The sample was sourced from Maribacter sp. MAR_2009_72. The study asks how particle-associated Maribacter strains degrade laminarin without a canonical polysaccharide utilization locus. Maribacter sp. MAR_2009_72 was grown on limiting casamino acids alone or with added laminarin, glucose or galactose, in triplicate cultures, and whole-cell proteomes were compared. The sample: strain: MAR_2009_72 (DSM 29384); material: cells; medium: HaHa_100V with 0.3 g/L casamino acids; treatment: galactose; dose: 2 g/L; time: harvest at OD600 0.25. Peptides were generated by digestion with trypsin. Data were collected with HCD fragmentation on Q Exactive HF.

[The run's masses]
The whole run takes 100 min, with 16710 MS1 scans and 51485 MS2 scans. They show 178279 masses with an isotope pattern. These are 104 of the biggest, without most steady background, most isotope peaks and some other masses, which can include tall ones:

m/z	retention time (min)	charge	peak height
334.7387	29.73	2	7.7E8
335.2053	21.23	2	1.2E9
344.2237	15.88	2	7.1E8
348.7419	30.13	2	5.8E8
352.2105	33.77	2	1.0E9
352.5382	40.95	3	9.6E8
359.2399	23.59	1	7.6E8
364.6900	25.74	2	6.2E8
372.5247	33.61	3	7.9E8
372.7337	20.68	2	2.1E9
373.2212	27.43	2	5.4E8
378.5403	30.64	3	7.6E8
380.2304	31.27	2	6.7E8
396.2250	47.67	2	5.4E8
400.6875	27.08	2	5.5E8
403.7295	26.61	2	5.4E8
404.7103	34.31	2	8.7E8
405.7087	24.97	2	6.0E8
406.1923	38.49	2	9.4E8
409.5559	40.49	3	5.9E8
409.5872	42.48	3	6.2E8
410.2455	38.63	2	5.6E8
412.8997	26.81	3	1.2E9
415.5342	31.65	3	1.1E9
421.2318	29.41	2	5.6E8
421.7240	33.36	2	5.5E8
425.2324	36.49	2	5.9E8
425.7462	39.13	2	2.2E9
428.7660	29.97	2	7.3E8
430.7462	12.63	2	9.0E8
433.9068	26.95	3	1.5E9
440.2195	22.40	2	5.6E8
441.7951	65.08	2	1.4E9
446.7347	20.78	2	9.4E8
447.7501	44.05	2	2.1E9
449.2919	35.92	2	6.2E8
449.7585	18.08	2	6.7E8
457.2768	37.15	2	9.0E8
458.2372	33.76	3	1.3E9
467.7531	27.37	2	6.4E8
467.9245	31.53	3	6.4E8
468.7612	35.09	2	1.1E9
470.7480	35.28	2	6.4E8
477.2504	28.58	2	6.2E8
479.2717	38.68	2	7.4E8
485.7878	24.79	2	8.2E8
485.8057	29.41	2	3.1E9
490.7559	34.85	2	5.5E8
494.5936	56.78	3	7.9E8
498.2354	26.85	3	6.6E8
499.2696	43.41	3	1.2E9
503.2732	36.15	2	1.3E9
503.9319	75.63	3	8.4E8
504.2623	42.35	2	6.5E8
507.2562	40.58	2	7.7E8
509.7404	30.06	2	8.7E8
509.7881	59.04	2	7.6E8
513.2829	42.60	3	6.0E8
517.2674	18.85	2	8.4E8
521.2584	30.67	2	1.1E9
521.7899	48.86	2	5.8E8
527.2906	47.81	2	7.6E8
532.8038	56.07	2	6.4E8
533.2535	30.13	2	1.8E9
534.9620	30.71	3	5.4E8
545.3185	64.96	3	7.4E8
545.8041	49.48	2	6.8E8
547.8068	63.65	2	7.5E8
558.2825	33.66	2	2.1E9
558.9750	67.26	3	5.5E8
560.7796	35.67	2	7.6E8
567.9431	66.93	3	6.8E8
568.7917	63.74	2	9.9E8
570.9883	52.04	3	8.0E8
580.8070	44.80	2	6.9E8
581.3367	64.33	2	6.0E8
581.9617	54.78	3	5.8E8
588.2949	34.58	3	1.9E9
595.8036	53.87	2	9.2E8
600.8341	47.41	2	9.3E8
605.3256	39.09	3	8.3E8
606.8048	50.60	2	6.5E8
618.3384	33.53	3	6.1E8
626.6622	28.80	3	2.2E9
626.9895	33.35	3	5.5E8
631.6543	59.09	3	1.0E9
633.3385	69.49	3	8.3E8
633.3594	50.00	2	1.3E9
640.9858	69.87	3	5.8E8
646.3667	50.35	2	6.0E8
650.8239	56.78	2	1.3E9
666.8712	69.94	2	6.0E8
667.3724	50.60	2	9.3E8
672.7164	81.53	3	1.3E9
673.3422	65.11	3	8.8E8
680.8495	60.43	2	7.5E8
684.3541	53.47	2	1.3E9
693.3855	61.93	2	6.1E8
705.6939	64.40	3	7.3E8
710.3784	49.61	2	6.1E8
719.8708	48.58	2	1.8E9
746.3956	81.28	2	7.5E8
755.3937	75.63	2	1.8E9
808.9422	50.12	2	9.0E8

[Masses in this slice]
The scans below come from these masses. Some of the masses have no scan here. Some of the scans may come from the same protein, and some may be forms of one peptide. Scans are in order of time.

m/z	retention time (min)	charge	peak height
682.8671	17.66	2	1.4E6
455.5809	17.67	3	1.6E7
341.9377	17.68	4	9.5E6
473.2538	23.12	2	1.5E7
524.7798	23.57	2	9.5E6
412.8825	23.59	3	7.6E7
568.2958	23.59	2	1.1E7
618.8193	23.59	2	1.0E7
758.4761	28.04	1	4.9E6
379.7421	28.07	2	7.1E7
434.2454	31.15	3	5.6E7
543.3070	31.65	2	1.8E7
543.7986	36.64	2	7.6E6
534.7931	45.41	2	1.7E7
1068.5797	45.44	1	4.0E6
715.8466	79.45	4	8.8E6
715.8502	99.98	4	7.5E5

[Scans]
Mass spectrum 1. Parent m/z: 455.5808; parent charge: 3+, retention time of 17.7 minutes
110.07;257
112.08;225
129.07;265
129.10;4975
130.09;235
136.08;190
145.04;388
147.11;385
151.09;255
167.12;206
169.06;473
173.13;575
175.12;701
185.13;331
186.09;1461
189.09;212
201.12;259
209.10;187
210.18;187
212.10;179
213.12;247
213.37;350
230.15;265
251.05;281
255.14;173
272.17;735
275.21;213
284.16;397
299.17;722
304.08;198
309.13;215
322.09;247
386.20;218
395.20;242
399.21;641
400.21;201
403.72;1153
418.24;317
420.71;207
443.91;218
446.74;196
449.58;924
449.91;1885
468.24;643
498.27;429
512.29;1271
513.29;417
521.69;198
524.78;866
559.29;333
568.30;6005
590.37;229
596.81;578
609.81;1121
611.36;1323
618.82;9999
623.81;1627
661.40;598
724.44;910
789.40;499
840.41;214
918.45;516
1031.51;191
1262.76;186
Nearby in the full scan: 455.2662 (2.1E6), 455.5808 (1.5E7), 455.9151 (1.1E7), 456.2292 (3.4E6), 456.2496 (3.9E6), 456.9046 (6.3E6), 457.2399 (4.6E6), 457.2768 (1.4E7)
Interpreted peaks:
  175.12 y1+
  272.17 y2+
  403.72 y6++
  468.24 y7++
  524.78 y8++
  568.30 y9++
  618.82 y10++
  230.15 b2+
  255.14 y2-NH3+
  498.27 y4-NH3+
  789.40 y6-NH3+
  395.20 y6-NH3++
  918.45 y7-NH3+
  559.29 y9-H2O++
  609.81 y10-H2O++
  213.12 b2-NH3+
  299.17 b3-H2O+
  449.58 p-H2O+++
  449.91 p-NH3+++
  173.13 int SL-CO
  189.09 int TS
  201.12 int SL
  136.08 imm(Y)
Matches:
1. KTSLEQYSRPR (confidence 99%)
Protein: DNA gyrase subunit A (gyrA, A0A1H4IZP8, Maribacter dokdonensis)

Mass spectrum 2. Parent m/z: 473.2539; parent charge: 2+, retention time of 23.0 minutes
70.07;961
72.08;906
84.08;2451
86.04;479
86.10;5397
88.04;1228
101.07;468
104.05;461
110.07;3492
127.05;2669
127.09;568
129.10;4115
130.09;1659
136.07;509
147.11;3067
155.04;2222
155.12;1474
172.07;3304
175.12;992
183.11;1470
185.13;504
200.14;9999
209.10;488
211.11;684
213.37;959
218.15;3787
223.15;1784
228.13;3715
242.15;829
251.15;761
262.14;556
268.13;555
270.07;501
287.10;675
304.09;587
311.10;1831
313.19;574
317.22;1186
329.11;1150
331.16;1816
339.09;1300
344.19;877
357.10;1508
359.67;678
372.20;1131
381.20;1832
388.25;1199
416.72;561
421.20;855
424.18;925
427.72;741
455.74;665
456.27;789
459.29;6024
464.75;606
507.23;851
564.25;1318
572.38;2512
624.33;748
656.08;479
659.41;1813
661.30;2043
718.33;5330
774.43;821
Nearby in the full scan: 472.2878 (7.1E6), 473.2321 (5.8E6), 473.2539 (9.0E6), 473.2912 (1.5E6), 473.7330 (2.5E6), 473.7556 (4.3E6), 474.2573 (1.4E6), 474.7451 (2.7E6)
Interpreted peaks:
  147.11 y1+
  218.15 y2+
  317.22 y3+
  388.25 y4+
  459.29 y5+
  572.38 y6+
  659.41 y7+
  774.43 y8+
  172.07 b2+
  287.10 b3+
  129.10 y1-H2O+
  130.09 y1-NH3+
  200.14 y2-H2O+
  155.04 b2-NH3+
  270.07 b3-NH3+
  357.10 b4-NH3+
  242.15 int AAV
  313.19 int AAVA
  72.08 imm(V)
  84.08 imm(K-NH3)
  86.10 imm(L/I)
  88.04 imm(D)
Matches:
1. GNDSIAAVAK (confidence 99%)
Protein: DNA gyrase subunit A (gyrA, A0A1H4IZP8, Maribacter dokdonensis)

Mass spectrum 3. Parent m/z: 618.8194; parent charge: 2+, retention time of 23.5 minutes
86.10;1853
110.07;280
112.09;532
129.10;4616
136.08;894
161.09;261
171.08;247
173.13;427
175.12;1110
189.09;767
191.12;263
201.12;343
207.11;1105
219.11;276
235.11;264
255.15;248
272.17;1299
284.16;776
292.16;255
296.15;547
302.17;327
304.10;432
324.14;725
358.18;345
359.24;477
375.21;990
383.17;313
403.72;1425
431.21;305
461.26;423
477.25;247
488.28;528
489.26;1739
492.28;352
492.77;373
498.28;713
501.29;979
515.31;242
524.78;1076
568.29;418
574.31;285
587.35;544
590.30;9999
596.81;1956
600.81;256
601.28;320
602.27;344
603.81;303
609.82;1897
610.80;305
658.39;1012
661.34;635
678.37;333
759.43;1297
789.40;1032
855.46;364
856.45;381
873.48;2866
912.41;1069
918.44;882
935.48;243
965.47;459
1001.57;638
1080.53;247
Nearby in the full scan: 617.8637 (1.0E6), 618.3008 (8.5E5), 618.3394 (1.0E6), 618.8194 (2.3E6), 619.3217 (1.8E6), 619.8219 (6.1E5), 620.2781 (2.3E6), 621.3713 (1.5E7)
Relative to scan 1, this peptide measures about 128.10 Da lighter. Recurring here: scan 1's y1+, y2+, y6++, y8++ and y9++.
Interpreted peaks:
  175.12 y1+
  272.17 y2+
  515.31 y4+
  678.37 y5+
  403.72 y6++
  935.48 y7+
  524.78 y8++
  568.29 y9++
  189.09 b2+
  302.17 b3+
  431.21 b4+
  965.47 b8+
  255.15 y2-NH3+
  498.28 y4-NH3+
  661.34 y5-NH3+
  789.40 y6-NH3+
  918.44 y7-NH3+
  171.08 b2-H2O+
  284.16 b3-H2O+
  161.09 a2+
  609.82 p-H2O++
  86.10 imm(L/I)
  112.09 imm(R-NH3)
  136.08 imm(Y)
Matches:
1. TSLEQYSRPR (confidence 99%)
Protein: DNA gyrase subunit A (gyrA, A0A1H4IZP8, Maribacter dokdonensis)

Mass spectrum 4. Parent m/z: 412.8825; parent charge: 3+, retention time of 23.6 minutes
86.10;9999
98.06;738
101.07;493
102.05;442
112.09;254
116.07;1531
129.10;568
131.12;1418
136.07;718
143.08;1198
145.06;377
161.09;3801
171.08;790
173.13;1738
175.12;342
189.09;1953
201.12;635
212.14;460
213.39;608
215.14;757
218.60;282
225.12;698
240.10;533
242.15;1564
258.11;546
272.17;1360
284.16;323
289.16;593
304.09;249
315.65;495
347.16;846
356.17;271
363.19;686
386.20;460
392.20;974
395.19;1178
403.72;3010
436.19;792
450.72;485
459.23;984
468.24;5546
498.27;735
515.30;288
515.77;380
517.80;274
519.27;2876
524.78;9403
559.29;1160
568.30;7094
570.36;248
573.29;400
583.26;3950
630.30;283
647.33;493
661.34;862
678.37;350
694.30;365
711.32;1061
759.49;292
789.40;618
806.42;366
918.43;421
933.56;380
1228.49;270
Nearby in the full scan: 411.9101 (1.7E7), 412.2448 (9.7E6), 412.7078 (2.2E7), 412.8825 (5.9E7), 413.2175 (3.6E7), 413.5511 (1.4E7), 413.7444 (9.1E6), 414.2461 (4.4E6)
Same neutral mass as scan 3, at another charge and at about the same time. Shared peaks include that scan's b2+, y1+, y2+, y4+, y5+, y6++, y8++ and y9++.
Interpreted peaks:
  175.12 y1+
  272.17 y2+
  515.30 y4+
  678.37 y5+
  806.42 y6+
  403.72 y6++
  468.24 y7++
  524.78 y8++
  568.30 y9++
  189.09 b2+
  498.27 y4-NH3+
  661.34 y5-NH3+
  789.40 y6-NH3+
  918.43 y7-NH3+
  459.23 y7-H2O++
  515.77 y8-H2O++
  559.29 y9-H2O++
  171.08 b2-H2O+
  284.16 b3-H2O+
  161.09 a2+
  173.13 int SL-CO
  201.12 int SL
  240.10 int EQ-H2O
  258.11 int EQ
  86.10 imm(L/I)
  101.07 imm(Q)
  102.05 imm(E)
  112.09 imm(R-NH3)
  136.07 imm(Y)
Matches:
1. TSLEQYSRPR (confidence 99%)
Protein: DNA gyrase subunit A (gyrA, A0A1H4IZP8, Maribacter dokdonensis)

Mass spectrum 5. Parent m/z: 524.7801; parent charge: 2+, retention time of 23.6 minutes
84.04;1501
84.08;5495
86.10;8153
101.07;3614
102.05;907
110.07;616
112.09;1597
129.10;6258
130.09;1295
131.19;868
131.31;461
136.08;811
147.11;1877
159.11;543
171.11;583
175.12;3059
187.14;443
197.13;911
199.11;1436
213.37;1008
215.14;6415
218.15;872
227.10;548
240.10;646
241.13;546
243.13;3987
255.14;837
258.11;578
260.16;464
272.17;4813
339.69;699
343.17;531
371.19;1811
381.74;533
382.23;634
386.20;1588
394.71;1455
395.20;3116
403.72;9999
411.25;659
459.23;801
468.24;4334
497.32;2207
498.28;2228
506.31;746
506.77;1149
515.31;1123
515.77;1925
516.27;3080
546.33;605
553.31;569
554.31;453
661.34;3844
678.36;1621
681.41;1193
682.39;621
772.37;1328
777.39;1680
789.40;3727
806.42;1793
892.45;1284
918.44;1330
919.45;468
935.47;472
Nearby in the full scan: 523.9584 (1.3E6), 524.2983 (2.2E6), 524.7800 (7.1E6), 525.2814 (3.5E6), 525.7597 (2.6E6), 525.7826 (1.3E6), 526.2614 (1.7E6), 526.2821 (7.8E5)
Compared with scan 3, the neutral mass is about 188.08 Da lighter. The two peak together, so the shorter may have broken off the longer in the ion source. Recurring here: scan 3's y1+, y2+, y4+, y5+, y6++ and y7+. Shifted by that mass: scan 3's b4+ to 243.13 (b2+ here), b8+ to 777.39 (b6+ here).
Interpreted peaks:
  175.12 y1+
  272.17 y2+
  515.31 y4+
  678.36 y5+
  339.69 y5++
  806.42 y6+
  403.72 y6++
  935.47 y7+
  468.24 y7++
  243.13 b2+
  371.19 b3+
  777.39 b6+
  255.14 y2-NH3+
  411.25 y3-NH3+
  498.28 y4-NH3+
  661.34 y5-NH3+
  789.40 y6-NH3+
  394.71 y6-H2O++
  395.20 y6-NH3++
  918.44 y7-NH3+
  459.23 y7-H2O++
  215.14 a2+
  515.77 p-H2O++
  516.27 p-NH3++
  240.10 int EQ-H2O
  258.11 int EQ
  84.04 imm(E-H2O)
  86.10 imm(L/I)
  101.07 imm(Q)
  102.05 imm(E)
  112.09 imm(R-NH3)
  136.08 imm(Y)
Matches:
1. LEQYSRPR (confidence 99%)
Protein: DNA gyrase subunit A (gyrA, A0A1H4IZP8, Maribacter dokdonensis)

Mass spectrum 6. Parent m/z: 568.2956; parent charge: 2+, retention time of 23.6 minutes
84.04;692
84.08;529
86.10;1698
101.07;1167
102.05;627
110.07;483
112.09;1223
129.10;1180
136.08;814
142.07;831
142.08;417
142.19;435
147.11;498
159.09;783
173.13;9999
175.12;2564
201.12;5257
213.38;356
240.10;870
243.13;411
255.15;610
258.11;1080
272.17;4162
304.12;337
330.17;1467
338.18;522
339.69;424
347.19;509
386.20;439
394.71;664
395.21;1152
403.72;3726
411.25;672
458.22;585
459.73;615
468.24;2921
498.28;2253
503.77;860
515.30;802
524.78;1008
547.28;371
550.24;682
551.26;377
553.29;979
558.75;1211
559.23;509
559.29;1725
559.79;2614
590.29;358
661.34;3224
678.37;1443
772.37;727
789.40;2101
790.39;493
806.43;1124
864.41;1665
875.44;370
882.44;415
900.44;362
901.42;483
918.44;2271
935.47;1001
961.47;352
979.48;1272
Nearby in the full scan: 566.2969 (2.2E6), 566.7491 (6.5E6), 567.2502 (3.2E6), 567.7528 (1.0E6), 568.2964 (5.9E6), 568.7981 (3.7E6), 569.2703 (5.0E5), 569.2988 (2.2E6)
Compared with scan 5, this peptide measures about 87.03 Da heavier. The two peak together, so the shorter may have broken off the longer in the ion source. Shared peaks include scan 5's y2+, y4+, y5+, y5++, y6+, y6++, y7+ and y7++. Moved by the same mass: scan 5's b2+ to 330.17 (b3+ here), b3+ to 458.22 (b4+ here), b6+ to 864.41 (b7+ here).
Interpreted peaks:
  175.12 y1+
  272.17 y2+
  515.30 y4+
  678.37 y5+
  339.69 y5++
  806.43 y6+
  403.72 y6++
  935.47 y7+
  468.24 y7++
  524.78 y8++
  201.12 b2+
  330.17 b3+
  458.22 b4+
  864.41 b7+
  961.47 b8+
  255.15 y2-NH3+
  411.25 y3-NH3+
  498.28 y4-NH3+
  661.34 y5-NH3+
  789.40 y6-NH3+
  394.71 y6-H2O++
  395.21 y6-NH3++
  918.44 y7-NH3+
  459.73 y7-NH3++
  173.13 a2+
  559.29 p-H2O++
  240.10 int EQ-H2O
  243.13 int LE
  258.11 int EQ
  84.04 imm(E-H2O)
  86.10 imm(L/I)
  101.07 imm(Q)
  102.05 imm(E)
  112.09 imm(R-NH3)
  136.08 imm(Y)
Matches:
1. SLEQYSRPR (confidence 99%)
Protein: DNA gyrase subunit A (gyrA, A0A1H4IZP8, Maribacter dokdonensis)

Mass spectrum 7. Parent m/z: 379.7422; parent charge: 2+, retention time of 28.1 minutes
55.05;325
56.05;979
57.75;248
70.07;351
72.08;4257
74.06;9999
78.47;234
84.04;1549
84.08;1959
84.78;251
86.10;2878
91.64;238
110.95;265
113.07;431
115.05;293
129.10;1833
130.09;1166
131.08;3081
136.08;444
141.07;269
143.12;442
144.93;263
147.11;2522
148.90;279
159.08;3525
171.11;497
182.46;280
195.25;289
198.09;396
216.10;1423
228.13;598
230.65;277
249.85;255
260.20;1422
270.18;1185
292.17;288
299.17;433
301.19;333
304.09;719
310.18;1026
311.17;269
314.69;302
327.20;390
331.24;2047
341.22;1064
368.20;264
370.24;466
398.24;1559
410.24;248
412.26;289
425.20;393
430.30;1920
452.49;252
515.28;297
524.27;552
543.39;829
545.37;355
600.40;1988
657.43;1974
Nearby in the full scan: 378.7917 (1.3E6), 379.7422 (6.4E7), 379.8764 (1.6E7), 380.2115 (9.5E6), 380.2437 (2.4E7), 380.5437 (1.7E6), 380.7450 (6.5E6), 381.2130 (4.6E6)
Interpreted peaks:
  147.11 y1+
  260.20 y2+
  331.24 y3+
  430.30 y4+
  543.39 y5+
  600.40 y6+
  657.43 y7+
  159.08 b2+
  216.10 b3+
  129.10 y1-H2O+
  130.09 y1-NH3+
  141.07 b2-H2O+
  198.09 b3-H2O+
  311.17 b4-H2O+
  410.24 b5-H2O+
  74.06 a1+
  131.08 a2+
  115.05 int GG
  143.12 int GL-CO
  171.11 int GL
  228.13 int GGL
  270.18 int GLV
  327.20 int GGLV
  341.22 int GLVA
  72.08 imm(V)
  84.08 imm(K-NH3)
  86.10 imm(L/I)
Matches:
1. TGGLVAIK (confidence 99%)
Protein: DNA gyrase subunit A (gyrA, A0A1H4IZP8, Maribacter dokdonensis)

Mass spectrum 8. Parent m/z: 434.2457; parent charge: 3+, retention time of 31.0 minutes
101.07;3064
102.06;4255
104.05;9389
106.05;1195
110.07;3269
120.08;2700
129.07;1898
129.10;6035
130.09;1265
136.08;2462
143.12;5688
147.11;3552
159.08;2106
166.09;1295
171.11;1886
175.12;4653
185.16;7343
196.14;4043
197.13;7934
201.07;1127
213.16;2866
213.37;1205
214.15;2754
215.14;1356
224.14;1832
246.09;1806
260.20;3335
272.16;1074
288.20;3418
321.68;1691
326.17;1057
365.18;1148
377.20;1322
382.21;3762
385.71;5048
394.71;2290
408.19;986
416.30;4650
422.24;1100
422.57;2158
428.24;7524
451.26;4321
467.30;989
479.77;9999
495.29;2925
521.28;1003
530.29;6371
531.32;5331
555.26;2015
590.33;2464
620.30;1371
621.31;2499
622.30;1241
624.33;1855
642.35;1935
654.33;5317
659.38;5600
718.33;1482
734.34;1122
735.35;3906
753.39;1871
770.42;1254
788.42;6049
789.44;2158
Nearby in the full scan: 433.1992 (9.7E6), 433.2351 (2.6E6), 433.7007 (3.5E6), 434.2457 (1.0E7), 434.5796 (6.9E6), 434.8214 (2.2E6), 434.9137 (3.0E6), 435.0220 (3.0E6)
Interpreted peaks:
  175.12 y1+
  288.20 y2+
  416.30 y3+
  531.32 y4+
  659.38 y5+
  788.42 y6+
  394.71 y6++
  451.26 y7++
  479.77 y8++
  530.29 y9++
  321.68 y5-NH3++
  385.71 y6-H2O++
  521.28 y9-H2O++
  224.14 b2-H2O+
  326.17 b3-NH3+
  382.21 b4-H2O+
  495.29 b5-H2O+
  624.33 b6-H2O+
  101.07 a1+
  214.15 a2+
  428.24 p-H2O+++
  143.12 int GL-CO
  159.08 int TG
  171.11 int GL
  197.13 int LT-H2O
  215.14 int LT
  272.16 int LTG
  102.06 imm(E)
Matches:
1. QLTGLEQDKLR (confidence 99%)
Protein: DNA gyrase subunit A (gyrA, A0A1H4IZP8, Maribacter dokdonensis)
Likely co-fragmented peptide: IVVFM(ox)NK (2+), giving y1+ 147.11, b2+ 213.16, y3+ 408.19, y4+ 555.26, y5+ 654.33, y6+ 753.39

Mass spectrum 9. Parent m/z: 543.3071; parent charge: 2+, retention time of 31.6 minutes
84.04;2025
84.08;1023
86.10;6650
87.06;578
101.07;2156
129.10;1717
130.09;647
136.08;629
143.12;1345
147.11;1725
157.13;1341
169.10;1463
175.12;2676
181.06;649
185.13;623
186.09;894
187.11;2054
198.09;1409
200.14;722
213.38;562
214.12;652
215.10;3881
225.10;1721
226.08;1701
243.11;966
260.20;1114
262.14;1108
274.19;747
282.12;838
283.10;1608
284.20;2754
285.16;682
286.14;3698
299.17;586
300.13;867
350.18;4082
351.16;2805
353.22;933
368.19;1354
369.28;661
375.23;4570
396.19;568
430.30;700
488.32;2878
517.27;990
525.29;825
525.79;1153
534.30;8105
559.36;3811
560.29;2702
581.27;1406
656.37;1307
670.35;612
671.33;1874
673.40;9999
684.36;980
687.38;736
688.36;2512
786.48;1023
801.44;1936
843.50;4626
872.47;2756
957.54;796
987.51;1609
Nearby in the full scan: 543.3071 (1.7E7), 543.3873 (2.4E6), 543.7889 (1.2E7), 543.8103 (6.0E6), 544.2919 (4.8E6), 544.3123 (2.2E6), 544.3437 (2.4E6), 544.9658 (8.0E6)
Interpreted peaks:
  175.12 y1+
  274.19 y2+
  375.23 y3+
  488.32 y4+
  559.36 y5+
  673.40 y6+
  786.48 y7+
  843.50 y8+
  957.54 y9+
  243.11 b2+
  300.13 b3+
  656.37 y6-NH3+
  225.10 b2-H2O+
  226.08 b2-NH3+
  282.12 b3-H2O+
  283.10 b3-NH3+
  396.19 b4-NH3+
  581.27 b6-NH3+
  101.07 a1+
  534.30 p-H2O++
  157.13 int AI-CO
  185.13 int AI
  186.09 int NA
  285.16 int NGI
  299.17 int INA
  84.04 imm(Q-NH3)
  86.10 imm(L/I)
  87.06 imm(N)
Matches:
1. QNGINAITVR (confidence 99%)
Protein: DNA gyrase subunit A (gyrA, A0A1H4IZP8, Maribacter dokdonensis)

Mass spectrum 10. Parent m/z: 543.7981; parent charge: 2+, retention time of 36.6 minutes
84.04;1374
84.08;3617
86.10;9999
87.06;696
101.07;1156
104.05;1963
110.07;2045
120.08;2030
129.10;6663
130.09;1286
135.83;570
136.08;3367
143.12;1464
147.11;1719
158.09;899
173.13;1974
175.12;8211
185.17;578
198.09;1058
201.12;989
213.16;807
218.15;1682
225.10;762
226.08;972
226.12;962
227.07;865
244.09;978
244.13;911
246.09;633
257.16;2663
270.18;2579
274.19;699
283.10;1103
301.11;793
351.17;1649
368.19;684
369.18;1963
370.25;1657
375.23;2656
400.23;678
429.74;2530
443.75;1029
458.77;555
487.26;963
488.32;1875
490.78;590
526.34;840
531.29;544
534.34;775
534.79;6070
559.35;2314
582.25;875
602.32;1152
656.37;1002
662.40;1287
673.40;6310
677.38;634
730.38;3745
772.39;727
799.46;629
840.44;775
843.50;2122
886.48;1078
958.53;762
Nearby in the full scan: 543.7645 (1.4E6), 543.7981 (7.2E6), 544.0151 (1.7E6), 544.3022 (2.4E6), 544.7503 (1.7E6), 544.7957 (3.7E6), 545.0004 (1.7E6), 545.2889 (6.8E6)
Relative to scan 9, the neutral mass is about 0.98 Da heavier. Recurring here: scan 9's y1+, y2+, y3+, y4+, y5+, y6+ and y8+. Moved by the same mass: that scan's b2+ to 244.09, b3+ to 301.11, y9+ to 958.53.
Interpreted peaks:
  175.12 y1+
  274.19 y2+
  375.23 y3+
  488.32 y4+
  559.35 y5+
  673.40 y6+
  843.50 y8+
  958.53 y9+
  244.09 b2+
  301.11 b3+
  158.09 y1-NH3+
  257.16 y2-NH3+
  656.37 y6-NH3+
  226.08 b2-H2O+
  227.07 b2-NH3+
  283.10 b3-H2O+
  582.25 b6-NH3+
  101.07 a1+
  534.79 p-H2O++
  173.13 int TV-CO
  201.12 int TV
  84.04 imm(Q-NH3)
  86.10 imm(L/I)
  87.06 imm(N)
Matches:
1. QN(deam)GINAITVR (confidence 99%)
Protein: DNA gyrase subunit A (gyrA, A0A1H4IZP8, Maribacter dokdonensis)

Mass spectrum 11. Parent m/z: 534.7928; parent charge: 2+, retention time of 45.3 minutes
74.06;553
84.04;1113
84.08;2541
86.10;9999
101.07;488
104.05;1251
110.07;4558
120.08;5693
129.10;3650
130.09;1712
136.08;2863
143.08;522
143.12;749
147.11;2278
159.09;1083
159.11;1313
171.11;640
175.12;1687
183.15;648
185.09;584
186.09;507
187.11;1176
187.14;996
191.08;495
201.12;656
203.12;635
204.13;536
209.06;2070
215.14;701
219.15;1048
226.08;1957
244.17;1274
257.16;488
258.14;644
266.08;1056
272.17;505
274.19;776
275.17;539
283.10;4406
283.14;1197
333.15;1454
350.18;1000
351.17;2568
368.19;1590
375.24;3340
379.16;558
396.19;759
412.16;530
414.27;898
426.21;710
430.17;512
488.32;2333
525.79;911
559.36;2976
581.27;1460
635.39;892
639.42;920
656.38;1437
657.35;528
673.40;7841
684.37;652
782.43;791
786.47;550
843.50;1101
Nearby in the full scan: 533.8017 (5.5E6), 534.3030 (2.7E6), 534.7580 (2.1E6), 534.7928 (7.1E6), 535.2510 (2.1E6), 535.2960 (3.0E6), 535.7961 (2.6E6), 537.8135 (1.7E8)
Against scan 9, the neutral mass is about 17.03 Da lighter. The peaks in common include that scan's y1+, y2+, y3+, y4+, y5+, y6+, y7+ and y8+. Moved by the same mass: scan 9's b2+ to 226.08, b3+ to 283.10.
Interpreted peaks:
  175.12 y1+
  274.19 y2+
  375.24 y3+
  488.32 y4+
  559.36 y5+
  673.40 y6+
  786.47 y7+
  843.50 y8+
  226.08 b2+
  283.10 b3+
  396.19 b4+
  581.27 b6+
  257.16 y2-NH3+
  656.38 y6-NH3+
  209.06 b2-NH3+
  266.08 b3-NH3+
  379.16 b4-NH3+
  84.04 a1+
  368.19 a4+
  525.79 p-H2O++
  143.12 int GI-CO
  171.11 int GI
  186.09 int NA
  187.14 int IT-CO
  201.12 int TV
  215.14 int IT
  74.06 imm(T)
  86.10 imm(L/I)
  101.07 imm(Q)
Matches:
1. (pyro)-QNGINAITVR (confidence 99%)
Protein: DNA gyrase subunit A (gyrA, A0A1H4IZP8, Maribacter dokdonensis)

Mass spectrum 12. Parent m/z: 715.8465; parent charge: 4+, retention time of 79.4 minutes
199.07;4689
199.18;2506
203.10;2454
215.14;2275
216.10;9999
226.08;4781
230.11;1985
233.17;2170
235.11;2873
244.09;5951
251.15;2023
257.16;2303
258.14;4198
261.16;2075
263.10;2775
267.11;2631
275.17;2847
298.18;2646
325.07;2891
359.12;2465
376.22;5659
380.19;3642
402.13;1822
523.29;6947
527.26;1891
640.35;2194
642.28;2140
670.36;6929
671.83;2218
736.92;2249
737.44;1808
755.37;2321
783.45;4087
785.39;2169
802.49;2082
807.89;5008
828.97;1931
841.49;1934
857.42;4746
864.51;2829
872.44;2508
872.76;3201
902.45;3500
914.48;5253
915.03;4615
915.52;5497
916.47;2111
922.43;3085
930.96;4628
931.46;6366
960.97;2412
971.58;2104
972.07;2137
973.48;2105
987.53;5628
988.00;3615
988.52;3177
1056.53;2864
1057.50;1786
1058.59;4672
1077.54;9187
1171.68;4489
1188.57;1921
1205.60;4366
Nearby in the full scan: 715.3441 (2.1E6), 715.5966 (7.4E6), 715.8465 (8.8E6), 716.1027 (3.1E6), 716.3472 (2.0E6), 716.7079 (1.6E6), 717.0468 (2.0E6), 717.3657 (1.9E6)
Interpreted peaks:
  275.17 y2+
  376.22 y3+
  523.29 y4+
  670.36 y5+
  783.45 y6+
  914.48 y7+
  1077.54 y8+
  1205.60 y9+
  671.83 y10++
  807.89 y13++
  857.42 y14++
  930.96 y15++
  872.44 y21+++
  244.09 b2+
  359.12 b3+
  257.16 y2-H2O+
  258.14 y2-NH3+
  1188.57 y9-NH3+
  226.08 b2-H2O+
  216.10 a2+
  230.11 int TQ
  233.17 int FL-CO
  235.11 int DF-CO
  251.15 int HL
  261.16 int FL
  263.10 int DF
  267.11 int EH
  380.19 int LEH
  527.26 int FLEH
  931.46 y15++ isotope
Matches:
1. NEDFLEHLFVGTNHQYMLFFTQK selected as M+2 (confidence 99%)
Protein: DNA gyrase subunit A (gyrA, A0A1H4IZP8, Maribacter dokdonensis)

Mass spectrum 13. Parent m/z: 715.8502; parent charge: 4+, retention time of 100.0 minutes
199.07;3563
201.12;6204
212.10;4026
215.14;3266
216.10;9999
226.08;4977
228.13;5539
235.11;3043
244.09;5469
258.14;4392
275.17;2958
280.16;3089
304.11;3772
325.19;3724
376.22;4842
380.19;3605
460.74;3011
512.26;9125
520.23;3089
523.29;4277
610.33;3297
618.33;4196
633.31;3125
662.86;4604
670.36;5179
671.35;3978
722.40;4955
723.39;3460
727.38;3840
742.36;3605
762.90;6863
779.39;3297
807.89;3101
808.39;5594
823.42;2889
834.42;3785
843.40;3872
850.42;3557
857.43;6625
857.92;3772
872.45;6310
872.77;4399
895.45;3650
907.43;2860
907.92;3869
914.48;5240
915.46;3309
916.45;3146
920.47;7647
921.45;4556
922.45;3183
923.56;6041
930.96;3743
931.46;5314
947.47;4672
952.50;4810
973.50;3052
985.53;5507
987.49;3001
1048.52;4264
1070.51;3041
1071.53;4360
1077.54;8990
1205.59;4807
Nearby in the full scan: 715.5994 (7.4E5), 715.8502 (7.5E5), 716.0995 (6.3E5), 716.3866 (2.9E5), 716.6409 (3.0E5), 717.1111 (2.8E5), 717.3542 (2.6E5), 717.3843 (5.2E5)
Interpreted peaks:
  275.17 y2+
  376.22 y3+
  523.29 y4+
  670.36 y5+
  914.48 y7+
  1077.54 y8+
  1205.59 y9+
  779.39 y12++
  807.89 y13++
  857.43 y14++
  930.96 y15++
  987.49 y16++
  244.09 b2+
  258.14 y2-NH3+
  922.45 y15-NH3++
  226.08 b2-H2O+
  216.10 a2+
  380.19 int LEH
  808.39 y13++ isotope
  931.46 y15++ isotope
Matches:
1. NEDFLEHLFVGTNHQYMLFFTQK selected as M+2 (confidence 98%)
Protein: DNA gyrase subunit A (gyrA, A0A1H4IZP8, Maribacter dokdonensis)

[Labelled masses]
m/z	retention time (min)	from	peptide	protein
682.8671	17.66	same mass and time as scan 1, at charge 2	KTSLEQYSRPR	gyrA
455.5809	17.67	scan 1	KTSLEQYSRPR	gyrA
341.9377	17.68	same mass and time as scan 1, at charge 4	KTSLEQYSRPR	gyrA
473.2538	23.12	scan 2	GNDSIAAVAK	gyrA
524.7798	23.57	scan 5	LEQYSRPR	gyrA
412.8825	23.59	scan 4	TSLEQYSRPR	gyrA
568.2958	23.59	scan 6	SLEQYSRPR	gyrA
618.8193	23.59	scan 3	TSLEQYSRPR	gyrA
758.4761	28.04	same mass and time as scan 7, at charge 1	TGGLVAIK	gyrA
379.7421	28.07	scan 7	TGGLVAIK	gyrA
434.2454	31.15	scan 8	QLTGLEQDKLR	gyrA
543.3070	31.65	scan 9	QNGINAITVR	gyrA
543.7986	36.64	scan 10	QN(deam)GINAITVR	gyrA
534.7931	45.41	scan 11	(pyro)-QNGINAITVR	gyrA
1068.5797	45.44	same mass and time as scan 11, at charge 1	(pyro)-QNGINAITVR	gyrA
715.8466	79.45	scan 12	NEDFLEHLFVGTNHQYMLFFTQK selected as M+2	gyrA
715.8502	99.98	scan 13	NEDFLEHLFVGTNHQYMLFFTQK selected as M+2	gyrA

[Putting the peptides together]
- Scans 1, 2, 3, 4, 5, 6, 7, 8, 9, 10, 11, 12 and 13: 9 peptides of DNA gyrase subunit A (gyrA, A0A1H4IZP8, Maribacter dokdonensis). These scans cover residues 428-438, 537-559, 625-645, 750-757 and 799-808 of its 852 residues.